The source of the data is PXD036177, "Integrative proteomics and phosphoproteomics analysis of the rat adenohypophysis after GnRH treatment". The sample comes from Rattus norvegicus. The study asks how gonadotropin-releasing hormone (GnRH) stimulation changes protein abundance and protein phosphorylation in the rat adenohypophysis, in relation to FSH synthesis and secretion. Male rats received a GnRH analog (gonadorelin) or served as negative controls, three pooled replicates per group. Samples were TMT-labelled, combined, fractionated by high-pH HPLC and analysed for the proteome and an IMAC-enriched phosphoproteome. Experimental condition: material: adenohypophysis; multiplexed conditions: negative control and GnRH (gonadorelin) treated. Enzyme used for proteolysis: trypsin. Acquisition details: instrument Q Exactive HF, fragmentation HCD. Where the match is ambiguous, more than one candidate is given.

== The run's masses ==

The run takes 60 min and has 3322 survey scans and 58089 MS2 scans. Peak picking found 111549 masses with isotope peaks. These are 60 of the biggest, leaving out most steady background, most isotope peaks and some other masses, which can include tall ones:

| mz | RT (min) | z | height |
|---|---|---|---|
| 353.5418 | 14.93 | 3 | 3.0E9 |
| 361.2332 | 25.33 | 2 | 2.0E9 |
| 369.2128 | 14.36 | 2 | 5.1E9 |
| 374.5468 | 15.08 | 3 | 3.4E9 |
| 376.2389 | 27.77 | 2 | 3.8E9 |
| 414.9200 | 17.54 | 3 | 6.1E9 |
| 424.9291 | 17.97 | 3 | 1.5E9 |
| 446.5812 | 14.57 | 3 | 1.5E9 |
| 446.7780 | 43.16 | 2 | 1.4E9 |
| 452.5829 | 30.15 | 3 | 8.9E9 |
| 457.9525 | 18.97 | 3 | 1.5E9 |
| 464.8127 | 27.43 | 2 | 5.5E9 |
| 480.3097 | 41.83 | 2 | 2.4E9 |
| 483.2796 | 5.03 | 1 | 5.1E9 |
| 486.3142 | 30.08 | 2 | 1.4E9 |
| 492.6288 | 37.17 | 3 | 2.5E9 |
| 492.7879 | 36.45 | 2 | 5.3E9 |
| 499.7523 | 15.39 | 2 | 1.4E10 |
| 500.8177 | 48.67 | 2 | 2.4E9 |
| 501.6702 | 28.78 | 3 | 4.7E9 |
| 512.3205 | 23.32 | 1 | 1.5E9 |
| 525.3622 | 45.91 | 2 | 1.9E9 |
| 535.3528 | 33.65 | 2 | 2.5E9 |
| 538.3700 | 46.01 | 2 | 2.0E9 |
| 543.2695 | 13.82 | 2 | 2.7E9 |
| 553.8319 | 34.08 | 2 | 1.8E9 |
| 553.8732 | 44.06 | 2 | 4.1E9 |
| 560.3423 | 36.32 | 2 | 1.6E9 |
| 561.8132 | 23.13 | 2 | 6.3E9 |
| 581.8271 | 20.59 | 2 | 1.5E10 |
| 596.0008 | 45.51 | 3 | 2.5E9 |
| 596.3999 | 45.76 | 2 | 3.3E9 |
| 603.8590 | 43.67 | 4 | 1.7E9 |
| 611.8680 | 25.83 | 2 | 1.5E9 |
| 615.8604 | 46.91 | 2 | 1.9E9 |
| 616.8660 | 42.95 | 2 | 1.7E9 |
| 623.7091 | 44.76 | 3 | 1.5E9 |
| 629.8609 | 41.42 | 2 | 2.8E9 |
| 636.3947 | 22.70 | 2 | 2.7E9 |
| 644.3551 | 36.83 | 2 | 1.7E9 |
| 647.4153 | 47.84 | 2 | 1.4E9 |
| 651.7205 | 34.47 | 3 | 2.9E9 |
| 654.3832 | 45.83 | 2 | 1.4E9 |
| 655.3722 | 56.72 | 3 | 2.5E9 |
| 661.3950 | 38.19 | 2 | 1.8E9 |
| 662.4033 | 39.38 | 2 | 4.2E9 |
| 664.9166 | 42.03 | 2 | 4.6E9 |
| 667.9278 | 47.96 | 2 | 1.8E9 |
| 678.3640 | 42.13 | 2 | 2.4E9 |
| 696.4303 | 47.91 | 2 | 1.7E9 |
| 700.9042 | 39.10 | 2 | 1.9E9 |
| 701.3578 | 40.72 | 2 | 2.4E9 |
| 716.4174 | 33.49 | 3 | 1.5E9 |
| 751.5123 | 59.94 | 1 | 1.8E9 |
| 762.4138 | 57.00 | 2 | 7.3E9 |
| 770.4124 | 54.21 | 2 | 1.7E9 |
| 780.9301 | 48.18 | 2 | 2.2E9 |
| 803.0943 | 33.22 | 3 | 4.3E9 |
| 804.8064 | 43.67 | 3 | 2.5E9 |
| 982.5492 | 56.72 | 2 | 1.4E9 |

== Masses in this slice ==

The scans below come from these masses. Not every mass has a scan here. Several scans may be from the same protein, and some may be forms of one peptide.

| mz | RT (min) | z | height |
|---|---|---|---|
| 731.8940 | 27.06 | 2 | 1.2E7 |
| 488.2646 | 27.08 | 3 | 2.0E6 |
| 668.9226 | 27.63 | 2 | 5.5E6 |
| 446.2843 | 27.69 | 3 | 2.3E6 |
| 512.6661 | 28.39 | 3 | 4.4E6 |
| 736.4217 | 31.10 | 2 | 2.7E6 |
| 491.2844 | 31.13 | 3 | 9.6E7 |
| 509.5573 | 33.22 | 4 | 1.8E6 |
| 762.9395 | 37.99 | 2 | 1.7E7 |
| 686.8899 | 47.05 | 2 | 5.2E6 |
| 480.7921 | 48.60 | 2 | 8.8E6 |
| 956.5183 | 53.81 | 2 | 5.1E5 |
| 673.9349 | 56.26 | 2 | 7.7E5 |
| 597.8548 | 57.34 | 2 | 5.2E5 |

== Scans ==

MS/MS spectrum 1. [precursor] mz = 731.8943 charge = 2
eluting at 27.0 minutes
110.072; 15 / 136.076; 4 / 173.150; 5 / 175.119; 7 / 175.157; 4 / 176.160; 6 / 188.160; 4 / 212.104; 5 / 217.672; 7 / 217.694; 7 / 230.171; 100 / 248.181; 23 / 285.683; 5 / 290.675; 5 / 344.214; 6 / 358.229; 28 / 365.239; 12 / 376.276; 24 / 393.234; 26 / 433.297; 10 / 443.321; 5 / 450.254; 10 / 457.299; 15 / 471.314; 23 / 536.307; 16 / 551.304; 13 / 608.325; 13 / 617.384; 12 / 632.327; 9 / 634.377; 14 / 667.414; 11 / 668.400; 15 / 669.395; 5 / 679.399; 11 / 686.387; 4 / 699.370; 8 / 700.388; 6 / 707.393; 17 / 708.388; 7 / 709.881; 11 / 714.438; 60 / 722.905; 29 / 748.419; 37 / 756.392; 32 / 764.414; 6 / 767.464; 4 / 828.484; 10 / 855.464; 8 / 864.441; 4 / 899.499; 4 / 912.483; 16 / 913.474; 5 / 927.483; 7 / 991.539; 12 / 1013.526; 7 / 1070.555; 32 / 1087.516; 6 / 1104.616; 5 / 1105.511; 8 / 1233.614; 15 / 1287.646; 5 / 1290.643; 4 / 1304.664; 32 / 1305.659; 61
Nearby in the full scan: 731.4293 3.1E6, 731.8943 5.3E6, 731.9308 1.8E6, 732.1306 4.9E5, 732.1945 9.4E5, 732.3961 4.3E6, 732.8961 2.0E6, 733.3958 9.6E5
First choice: (tmt)-YGTGVGYC(cam)K(tmt)
Confidence in the match: 99%
Other possibilities: none close
Source protein: Acyl-CoA dehydrogenase family member 11 (Acad11, B3DMA2)
Fragment annotation:
- 136.076: Y immonium
- 230.171: cleaved tag
- 365.239: a(1)
- 376.276: y(1)
- 393.234: b(1)
- 450.254: b(2)
- 536.307: y(2)
- 551.304: b(3)
- 608.325: b(4)
- 679.399: a(5)
- 699.370: y(3)
- 707.393: b(5)
- 756.392: y(4)
- 764.414: b(6)
- 855.464: y(5)
- 912.483: y(6)
- 927.483: b(7)
- 1013.526: y(7)
- 1070.555: y(8)
- 1087.516: b(8)
Probably mixed in: (tmt)-QIYNPPSGK(tmt), 2+, precursor 731.43. Ions: y(2) 433.297, b(2) 471.314, y(4) 617.384, b(3) 634.377, y(5) 714.438, b(4) 748.419, y(6) 828.484, y(7) 991.539

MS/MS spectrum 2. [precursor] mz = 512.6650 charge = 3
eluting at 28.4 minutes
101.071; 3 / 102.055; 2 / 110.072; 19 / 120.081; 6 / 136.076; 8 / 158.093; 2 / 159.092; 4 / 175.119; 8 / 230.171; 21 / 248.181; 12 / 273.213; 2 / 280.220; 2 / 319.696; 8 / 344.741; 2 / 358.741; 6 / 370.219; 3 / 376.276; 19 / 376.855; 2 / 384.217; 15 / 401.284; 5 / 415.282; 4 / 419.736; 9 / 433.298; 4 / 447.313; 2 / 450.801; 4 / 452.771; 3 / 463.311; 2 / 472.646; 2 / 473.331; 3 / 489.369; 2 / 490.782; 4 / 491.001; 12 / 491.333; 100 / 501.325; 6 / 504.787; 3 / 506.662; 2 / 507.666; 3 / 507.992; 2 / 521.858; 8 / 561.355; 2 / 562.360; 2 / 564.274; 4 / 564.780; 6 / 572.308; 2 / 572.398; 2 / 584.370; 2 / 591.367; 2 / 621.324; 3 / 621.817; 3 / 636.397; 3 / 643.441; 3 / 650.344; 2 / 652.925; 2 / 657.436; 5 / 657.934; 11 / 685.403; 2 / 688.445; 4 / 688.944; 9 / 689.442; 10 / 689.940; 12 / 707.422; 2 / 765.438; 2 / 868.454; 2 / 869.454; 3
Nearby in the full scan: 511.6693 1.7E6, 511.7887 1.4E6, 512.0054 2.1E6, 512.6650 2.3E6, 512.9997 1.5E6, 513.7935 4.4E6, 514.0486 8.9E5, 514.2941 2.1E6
First choice: (tmt)-K(tmt)EIAM(ox)IK(tmt)
Confidence in the match: 90%
Other possibilities: none close
Source protein: Acyl-CoA dehydrogenase family member 11 (Acad11, B3DMA2)
Fragment annotation:
- 102.055: E immonium
- 230.171: cleaved tag
- 358.741: b(2)++
- 376.276: y(1)
- 415.282: b(3)++
- 450.801: b(4)++
- 491.333: precursor-CH4SO+++
- 506.662: precursor-H2O+++
- 572.398: y(3)-CH4SO
- 636.397: y(3)

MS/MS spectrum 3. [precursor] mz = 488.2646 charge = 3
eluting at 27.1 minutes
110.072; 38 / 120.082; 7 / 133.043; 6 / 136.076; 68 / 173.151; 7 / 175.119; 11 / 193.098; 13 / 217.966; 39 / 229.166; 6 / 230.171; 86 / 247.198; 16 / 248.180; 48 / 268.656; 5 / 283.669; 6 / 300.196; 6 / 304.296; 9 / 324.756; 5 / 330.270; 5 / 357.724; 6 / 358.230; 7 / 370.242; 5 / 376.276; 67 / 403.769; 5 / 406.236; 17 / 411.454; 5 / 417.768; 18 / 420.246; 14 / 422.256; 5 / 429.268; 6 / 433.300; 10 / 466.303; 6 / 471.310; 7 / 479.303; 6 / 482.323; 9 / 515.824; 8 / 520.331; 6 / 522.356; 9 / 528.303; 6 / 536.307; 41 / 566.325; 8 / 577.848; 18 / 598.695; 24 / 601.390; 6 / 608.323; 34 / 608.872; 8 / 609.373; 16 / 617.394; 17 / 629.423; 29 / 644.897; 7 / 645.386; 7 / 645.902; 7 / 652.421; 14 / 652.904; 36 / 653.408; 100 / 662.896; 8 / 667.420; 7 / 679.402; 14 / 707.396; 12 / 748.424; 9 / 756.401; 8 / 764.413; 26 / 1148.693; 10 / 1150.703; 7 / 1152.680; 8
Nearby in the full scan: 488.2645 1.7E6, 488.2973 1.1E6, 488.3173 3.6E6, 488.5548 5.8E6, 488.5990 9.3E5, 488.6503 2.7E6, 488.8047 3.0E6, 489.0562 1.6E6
Same neutral mass as scan 1, at another charge and at about the same time. The peaks in common include scan 1's b(4), b(5), b(6), y(1), y(2) and y(4).
First choice: (tmt)-YGTGVGYC(cam)K(tmt)
Confidence in the match: 95%
Other possibilities: none close
Source protein: Acyl-CoA dehydrogenase family member 11 (Acad11, B3DMA2)
Fragment annotation:
- 133.043: C(cam) immonium
- 136.076: Y immonium
- 230.171: cleaved tag
- 268.656: y(2)++
- 376.276: y(1)
- 422.256: a(2)
- 536.307: y(2)
- 608.323: b(4)
- 679.402: a(5)
- 707.396: b(5)
- 756.401: y(4)
- 764.413: b(6)

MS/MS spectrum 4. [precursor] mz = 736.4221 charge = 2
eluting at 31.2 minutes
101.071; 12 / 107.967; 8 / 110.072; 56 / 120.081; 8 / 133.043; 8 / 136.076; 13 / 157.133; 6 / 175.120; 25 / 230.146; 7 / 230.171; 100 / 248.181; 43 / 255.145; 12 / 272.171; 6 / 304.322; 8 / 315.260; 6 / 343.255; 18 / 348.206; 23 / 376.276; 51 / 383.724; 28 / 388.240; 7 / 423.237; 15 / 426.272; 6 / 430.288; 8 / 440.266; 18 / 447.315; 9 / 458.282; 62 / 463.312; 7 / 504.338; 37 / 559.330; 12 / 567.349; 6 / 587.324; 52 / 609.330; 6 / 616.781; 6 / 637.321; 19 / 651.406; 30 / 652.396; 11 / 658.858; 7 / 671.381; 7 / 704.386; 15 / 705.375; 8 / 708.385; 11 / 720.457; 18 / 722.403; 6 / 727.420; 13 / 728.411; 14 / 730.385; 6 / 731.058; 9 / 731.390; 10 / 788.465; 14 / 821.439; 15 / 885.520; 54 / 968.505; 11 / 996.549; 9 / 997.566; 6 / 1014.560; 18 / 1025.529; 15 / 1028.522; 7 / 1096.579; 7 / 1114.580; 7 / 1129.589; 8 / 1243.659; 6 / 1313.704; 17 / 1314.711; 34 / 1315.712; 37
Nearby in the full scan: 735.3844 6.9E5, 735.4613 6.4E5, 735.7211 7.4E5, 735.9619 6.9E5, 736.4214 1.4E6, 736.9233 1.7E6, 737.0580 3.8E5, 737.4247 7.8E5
First choice: (tmt)-LDEPHFGAK(tmt)
Confidence in the match: 99%
Other possibilities: none close
Source protein: Protein phosphatase 1L (Ppm1l, A6J5N2)
Fragment annotation:
- 110.072: H immonium
- 120.081: F immonium
- 230.171: cleaved tag
- 315.260: a(1)
- 343.255: b(1)
- 376.276: y(1)
- 430.288: a(2)
- 440.266: b(2)-H2O
- 447.315: y(2)
- 458.282: b(2)
- 504.338: y(3)
- 559.330: a(3)
- 587.324: b(3)
- 651.406: y(4)
- 727.420: precursor-H2O++
- 788.465: y(5)
- 821.439: b(5)
- 885.520: y(6)
- 968.505: b(6)
- 996.549: y(7)-H2O
- 1014.560: y(7)
- 1025.529: b(7)
- 1096.579: b(8)
- 1129.589: y(8)

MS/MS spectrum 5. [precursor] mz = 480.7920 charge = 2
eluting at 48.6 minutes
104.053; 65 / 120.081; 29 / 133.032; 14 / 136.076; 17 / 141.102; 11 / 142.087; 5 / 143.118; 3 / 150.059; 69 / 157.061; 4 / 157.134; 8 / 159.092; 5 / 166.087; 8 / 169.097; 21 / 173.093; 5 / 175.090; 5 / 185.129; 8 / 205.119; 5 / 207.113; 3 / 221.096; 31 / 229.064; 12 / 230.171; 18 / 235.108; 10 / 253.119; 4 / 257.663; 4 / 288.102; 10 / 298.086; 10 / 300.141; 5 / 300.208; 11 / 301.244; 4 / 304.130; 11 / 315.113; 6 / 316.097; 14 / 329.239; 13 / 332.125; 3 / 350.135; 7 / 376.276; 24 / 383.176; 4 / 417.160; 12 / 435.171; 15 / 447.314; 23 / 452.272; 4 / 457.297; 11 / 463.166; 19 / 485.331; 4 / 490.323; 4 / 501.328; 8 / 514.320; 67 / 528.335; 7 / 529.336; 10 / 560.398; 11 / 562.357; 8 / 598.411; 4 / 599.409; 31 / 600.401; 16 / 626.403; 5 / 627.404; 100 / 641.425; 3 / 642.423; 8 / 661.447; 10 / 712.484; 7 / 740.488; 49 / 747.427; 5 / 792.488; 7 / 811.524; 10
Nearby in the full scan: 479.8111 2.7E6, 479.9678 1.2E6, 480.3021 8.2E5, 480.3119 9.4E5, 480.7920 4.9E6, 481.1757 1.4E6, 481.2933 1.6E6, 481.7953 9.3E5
First choice: (tmt)-VQGILAM
Confidence in the match: 98%
Other possibilities: none close
Source protein: Protein phosphatase 1L (Ppm1l, A6J5N2)
Fragment annotation:
- 104.053: M immonium
- 150.059: y(1)
- 157.134: internal LA-CO
- 185.129: internal LA
- 221.096: y(2)
- 230.171: cleaved tag
- 301.244: a(1)
- 329.239: b(1)
- 457.297: b(2)
- 514.320: b(3)
- 599.409: a(4)
- 627.404: b(4)
- 740.488: b(5)
- 811.524: b(6)

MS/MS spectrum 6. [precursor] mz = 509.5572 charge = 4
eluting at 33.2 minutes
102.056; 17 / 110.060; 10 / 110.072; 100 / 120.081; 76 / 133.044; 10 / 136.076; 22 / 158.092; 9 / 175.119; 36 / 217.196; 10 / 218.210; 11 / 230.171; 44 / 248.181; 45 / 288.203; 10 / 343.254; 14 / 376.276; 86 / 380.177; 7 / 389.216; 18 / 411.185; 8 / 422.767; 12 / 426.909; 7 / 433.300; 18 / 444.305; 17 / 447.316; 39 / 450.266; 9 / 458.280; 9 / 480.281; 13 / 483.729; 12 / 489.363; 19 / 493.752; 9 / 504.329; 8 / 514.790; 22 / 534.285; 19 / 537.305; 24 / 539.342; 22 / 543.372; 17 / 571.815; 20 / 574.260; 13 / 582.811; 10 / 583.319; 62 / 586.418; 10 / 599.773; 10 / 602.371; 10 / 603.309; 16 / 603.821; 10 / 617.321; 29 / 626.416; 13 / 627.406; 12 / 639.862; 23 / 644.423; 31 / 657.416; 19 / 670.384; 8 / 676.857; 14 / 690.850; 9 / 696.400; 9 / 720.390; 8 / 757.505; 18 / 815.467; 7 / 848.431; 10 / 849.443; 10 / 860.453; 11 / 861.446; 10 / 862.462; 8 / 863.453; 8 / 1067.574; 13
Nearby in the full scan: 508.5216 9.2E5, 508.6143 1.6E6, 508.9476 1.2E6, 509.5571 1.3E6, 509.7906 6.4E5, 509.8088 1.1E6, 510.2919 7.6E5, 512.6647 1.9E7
First choice: (tmt)-ITVTIIHEK(tmt)GSELH
Confidence in the match: 99%
Other possibilities: none close
Source protein: Kinesin-like protein KIF1B (Kif1b, O88658)
Fragment annotation:
- 102.056: E immonium
- 110.072: H immonium
- 230.171: cleaved tag
- 343.254: b(1)
- 389.216: y(8)+++
- 426.909: y(9)+++
- 444.305: b(2)
- 450.266: y(6)++
- 504.329: b(7)++
- 514.790: y(7)++
- 543.372: b(3)
- 583.319: y(8)++
- 626.416: b(4)-H2O
- 639.862: y(9)++
- 644.423: b(4)
- 696.400: y(10)++
- 757.505: b(5)

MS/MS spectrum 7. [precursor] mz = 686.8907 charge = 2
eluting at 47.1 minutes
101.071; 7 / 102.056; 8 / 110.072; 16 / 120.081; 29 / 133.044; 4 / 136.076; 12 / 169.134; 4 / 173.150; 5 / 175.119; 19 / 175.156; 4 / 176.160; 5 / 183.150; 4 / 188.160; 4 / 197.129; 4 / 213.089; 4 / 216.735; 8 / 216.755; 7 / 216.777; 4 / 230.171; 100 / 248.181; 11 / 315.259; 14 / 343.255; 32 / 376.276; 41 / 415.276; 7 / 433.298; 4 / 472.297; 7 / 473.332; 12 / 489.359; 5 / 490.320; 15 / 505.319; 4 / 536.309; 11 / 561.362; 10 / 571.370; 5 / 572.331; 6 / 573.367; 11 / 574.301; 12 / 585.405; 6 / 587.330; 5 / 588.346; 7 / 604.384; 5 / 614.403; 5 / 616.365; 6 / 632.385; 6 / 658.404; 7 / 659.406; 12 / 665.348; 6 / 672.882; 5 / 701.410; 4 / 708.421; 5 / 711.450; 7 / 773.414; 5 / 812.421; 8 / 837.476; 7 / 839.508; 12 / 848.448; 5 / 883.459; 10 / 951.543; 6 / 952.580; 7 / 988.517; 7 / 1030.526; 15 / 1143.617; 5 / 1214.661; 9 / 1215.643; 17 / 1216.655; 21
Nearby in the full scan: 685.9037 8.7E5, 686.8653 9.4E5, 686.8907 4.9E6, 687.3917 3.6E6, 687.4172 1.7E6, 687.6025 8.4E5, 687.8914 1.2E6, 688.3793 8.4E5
First choice: (tmt)-LFAFEC(cam)K(tmt)
Confidence in the match: 99%
Other possibilities: none close
Source protein: AT-rich interaction domain 1B (Arid1b, A0ABK0M6J6)
Fragment annotation:
- 102.056: E immonium
- 120.081: F immonium
- 133.044: C(cam) immonium
- 230.171: cleaved tag
- 315.259: a(1)
- 343.255: b(1)
- 376.276: y(1)
- 490.320: b(2)
- 536.309: y(2)
- 561.362: b(3)
- 665.348: y(3)
- 708.421: b(4)
- 812.421: y(4)
- 837.476: b(5)
- 883.459: y(5)
- 1030.526: y(6)

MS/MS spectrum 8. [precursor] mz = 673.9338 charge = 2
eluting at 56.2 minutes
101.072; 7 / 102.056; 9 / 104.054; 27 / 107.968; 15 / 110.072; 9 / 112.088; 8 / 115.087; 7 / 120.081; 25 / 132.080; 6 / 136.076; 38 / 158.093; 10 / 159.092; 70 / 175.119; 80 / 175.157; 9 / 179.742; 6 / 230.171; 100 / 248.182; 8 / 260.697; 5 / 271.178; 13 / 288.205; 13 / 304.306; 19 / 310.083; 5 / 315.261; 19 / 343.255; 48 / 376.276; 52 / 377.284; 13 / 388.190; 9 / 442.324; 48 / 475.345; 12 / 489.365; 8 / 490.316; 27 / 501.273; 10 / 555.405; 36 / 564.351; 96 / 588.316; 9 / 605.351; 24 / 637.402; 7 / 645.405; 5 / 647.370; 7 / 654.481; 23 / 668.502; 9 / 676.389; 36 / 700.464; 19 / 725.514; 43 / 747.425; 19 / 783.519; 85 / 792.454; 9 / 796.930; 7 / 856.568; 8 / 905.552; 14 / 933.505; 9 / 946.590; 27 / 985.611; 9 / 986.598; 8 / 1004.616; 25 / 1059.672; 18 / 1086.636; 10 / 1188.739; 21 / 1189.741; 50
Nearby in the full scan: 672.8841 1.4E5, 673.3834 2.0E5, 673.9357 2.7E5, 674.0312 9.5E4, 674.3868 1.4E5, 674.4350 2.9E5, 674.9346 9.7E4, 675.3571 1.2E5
First choice: (tmt)-LVILDYIIR
Confidence in the match: 99%
Other possibilities: none close
Source protein: Phosphatidylinositol 4-kinase type 2-beta (Pi4k2b, Q5XIL2)
Fragment annotation:
- 112.088: R-NH3 immonium
- 136.076: Y immonium
- 158.093: y(1)-NH3
- 175.119: y(1)
- 230.171: cleaved tag
- 271.178: y(2)-NH3
- 288.205: y(2)
- 315.261: a(1)
- 343.255: b(1)
- 442.324: b(2)
- 555.405: b(3)
- 564.351: y(4)
- 668.502: b(4)
- 783.519: b(5)
- 792.454: y(6)
- 905.552: y(7)
- 946.590: b(6)
- 986.598: y(8)-H2O
- 1004.616: y(8)
- 1059.672: b(7)

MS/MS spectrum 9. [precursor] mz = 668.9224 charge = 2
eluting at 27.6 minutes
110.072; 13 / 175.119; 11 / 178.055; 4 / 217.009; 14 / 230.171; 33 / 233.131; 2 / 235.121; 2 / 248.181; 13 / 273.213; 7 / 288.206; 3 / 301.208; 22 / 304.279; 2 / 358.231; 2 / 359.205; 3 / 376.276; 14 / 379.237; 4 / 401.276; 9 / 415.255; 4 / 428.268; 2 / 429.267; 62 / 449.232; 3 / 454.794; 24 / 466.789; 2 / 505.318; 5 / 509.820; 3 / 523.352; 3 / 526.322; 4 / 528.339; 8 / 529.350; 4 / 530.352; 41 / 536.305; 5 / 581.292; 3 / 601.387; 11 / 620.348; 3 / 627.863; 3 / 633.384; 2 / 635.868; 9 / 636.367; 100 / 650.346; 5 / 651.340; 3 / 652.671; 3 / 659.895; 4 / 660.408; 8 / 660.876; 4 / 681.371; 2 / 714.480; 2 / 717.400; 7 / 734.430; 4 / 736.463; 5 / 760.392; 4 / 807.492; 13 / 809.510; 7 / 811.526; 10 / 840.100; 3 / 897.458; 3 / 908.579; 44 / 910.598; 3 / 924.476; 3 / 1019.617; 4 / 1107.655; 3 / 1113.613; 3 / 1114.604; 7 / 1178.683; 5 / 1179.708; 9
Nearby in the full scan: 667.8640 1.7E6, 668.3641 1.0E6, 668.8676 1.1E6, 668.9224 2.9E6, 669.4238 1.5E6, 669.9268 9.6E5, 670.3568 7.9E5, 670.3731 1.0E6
First choice: (tmt)-AQPPLAPGK(tmt)
Confidence in the match: 99%
Other possibilities: none close
Source protein: AT-rich interaction domain 1B (Arid1b, A0ABK0M6J6)
Fragment annotation:
- 230.171: cleaved tag
- 273.213: a(1)
- 301.208: b(1)
- 376.276: y(1)
- 379.237: internal PPLA
- 401.276: a(2)
- 429.267: b(2)
- 454.794: y(7)++
- 526.322: b(3)
- 530.352: y(3)
- 601.387: y(4)
- 660.408: precursor-NH3++
- 736.463: b(5)
- 807.492: b(6)
- 811.526: y(6)
- 908.579: y(7)
- 1019.617: y(8)-NH3

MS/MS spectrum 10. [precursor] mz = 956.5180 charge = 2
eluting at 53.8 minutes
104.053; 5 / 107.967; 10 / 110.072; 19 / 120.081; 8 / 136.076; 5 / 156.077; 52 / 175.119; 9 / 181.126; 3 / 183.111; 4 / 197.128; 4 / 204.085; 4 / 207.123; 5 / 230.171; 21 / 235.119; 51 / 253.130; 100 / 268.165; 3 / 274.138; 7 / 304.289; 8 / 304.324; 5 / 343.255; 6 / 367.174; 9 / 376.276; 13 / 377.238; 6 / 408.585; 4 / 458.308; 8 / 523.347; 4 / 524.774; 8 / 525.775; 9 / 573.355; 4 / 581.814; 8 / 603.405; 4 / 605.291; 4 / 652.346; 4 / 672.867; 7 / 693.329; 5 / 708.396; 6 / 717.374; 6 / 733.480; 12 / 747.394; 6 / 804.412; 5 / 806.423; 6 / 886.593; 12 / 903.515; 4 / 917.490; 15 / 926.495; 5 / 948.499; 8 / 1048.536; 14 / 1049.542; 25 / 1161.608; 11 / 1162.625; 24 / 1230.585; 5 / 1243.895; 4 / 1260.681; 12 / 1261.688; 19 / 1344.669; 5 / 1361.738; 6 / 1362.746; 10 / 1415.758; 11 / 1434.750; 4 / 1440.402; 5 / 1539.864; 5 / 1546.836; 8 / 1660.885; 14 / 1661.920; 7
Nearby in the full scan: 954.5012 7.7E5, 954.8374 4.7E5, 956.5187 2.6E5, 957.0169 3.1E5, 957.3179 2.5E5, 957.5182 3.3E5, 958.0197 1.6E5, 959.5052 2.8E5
First choice: (tmt)-LMNESLMLVTALNPH
Confidence in the match: 99%
Other possibilities: none close
Source protein: Fumarate hydratase, mitochondrial (Fh, P14408)
Fragment annotation:
- 104.053: M immonium
- 110.072: H immonium
- 156.077: y(1)
- 230.171: cleaved tag
- 235.119: y(2)-H2O
- 253.130: y(2)
- 343.255: b(1)
- 367.174: y(3)
- 652.346: y(6)
- 717.374: b(4)
- 804.412: b(5)
- 917.490: b(6)
- 1048.536: b(7)
- 1161.608: b(8)
- 1260.681: b(9)
- 1361.738: b(10)
- 1415.758: b(11)-NH3

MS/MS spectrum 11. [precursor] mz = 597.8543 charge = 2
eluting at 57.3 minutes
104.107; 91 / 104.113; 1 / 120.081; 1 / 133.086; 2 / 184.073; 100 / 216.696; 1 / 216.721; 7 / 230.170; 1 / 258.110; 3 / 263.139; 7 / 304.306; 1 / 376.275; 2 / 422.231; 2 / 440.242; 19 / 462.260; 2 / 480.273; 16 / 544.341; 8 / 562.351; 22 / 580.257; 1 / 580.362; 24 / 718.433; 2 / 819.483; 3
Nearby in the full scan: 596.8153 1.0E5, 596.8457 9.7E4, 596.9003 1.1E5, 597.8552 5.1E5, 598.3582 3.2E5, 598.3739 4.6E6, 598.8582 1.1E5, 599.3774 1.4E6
First choice: (tmt)-LFLDTLPF
Confidence in the match: 90%
Other possibilities: none close
Source protein: Nuclear receptor subfamily 4 group A member 3 (Nr4a3, P51179) (or a close relative)
Fragment annotation:
- 120.081: F immonium
- 230.170: cleaved tag
- 263.139: y(2)
- 718.433: b(4)
- 819.483: b(5)

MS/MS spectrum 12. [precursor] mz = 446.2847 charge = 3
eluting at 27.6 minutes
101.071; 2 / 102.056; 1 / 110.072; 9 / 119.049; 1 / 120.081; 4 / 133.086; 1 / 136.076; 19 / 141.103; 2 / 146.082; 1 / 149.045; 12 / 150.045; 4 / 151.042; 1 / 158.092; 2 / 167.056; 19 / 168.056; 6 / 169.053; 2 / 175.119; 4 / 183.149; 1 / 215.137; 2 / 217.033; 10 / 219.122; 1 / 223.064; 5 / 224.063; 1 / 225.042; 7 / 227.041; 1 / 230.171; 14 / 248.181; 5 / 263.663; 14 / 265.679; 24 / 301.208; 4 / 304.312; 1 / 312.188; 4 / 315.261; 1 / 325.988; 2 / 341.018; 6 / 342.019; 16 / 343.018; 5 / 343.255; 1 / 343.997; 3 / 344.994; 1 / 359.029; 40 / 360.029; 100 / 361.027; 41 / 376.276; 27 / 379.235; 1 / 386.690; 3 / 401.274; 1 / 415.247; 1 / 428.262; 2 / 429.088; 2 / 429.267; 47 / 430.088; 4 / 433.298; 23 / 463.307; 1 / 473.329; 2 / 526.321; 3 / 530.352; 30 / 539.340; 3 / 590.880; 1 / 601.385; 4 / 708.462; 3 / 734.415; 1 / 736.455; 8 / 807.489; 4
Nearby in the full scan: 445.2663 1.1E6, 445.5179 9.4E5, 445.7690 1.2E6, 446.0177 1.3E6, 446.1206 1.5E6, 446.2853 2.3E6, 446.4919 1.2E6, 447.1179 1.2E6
Same neutral mass as scan 9, at another charge and at about the same time. The peaks in common include scan 9's b(1), b(2), b(3), b(5), b(6), y(1), y(3) and y(4).
First choice: (tmt)-AQPPLAPGK(tmt)
Confidence in the match: 99%
Other possibilities: none close
Source protein: AT-rich interaction domain 1B (Arid1b, A0ABK0M6J6)
Fragment annotation:
- 101.071: Q immonium
- 230.171: cleaved tag
- 265.679: y(3)++
- 301.208: b(1)
- 376.276: y(1)
- 379.235: internal PPLA
- 401.274: a(2)
- 429.267: b(2)
- 433.298: y(2)
- 526.321: b(3)
- 530.352: y(3)
- 601.385: y(4)
- 708.462: a(5)
- 736.455: b(5)
- 807.489: b(6)

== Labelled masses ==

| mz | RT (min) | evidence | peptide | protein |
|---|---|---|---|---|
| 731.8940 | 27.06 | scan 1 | (tmt)-YGTGVGYC(cam)K(tmt) | Acad11 |
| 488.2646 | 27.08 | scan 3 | (tmt)-YGTGVGYC(cam)K(tmt) | Acad11 |
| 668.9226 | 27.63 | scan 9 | (tmt)-AQPPLAPGK(tmt) | Arid1b |
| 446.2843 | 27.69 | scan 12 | (tmt)-AQPPLAPGK(tmt) | Arid1b |
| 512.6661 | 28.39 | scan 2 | (tmt)-K(tmt)EIAM(ox)IK(tmt) | Acad11 |
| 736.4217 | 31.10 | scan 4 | (tmt)-LDEPHFGAK(tmt) | Ppm1l |
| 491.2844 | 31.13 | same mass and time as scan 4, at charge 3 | (tmt)-LDEPHFGAK(tmt) | Ppm1l |
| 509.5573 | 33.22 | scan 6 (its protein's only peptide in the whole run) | (tmt)-ITVTIIHEK(tmt)GSELH | Kif1b (rests on one peptide) |
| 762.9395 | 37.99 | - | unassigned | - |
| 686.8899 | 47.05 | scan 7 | (tmt)-LFAFEC(cam)K(tmt) | Arid1b |
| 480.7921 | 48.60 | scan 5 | (tmt)-VQGILAM | Ppm1l |
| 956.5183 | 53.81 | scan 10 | (tmt)-LMNESLMLVTALNPH | Fh |
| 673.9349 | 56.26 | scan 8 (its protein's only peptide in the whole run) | (tmt)-LVILDYIIR | Pi4k2b (rests on one peptide) |
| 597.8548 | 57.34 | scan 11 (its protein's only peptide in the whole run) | (tmt)-LFLDTLPF | Nr4a3 (or a close relative) (rests on one peptide) |

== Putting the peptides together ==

- Scans 1, 2 and 3: 2 peptides of Acyl-CoA dehydrogenase family member 11 (Acad11, B3DMA2). These scans cover residues 167-175 and 704-710 of its 779 residues.
- Scans 4 and 5: 2 peptides of Protein phosphatase 1L (Ppm1l, A6J5N2). These scans cover residues 257-263 and 321-329 of its 360 residues.
- Scans 7, 9 and 12: 2 peptides of AT-rich interaction domain 1B (Arid1b, A0ABK0M6J6). These scans cover residues 716-724 and 1265-1271 of its 2375 residues.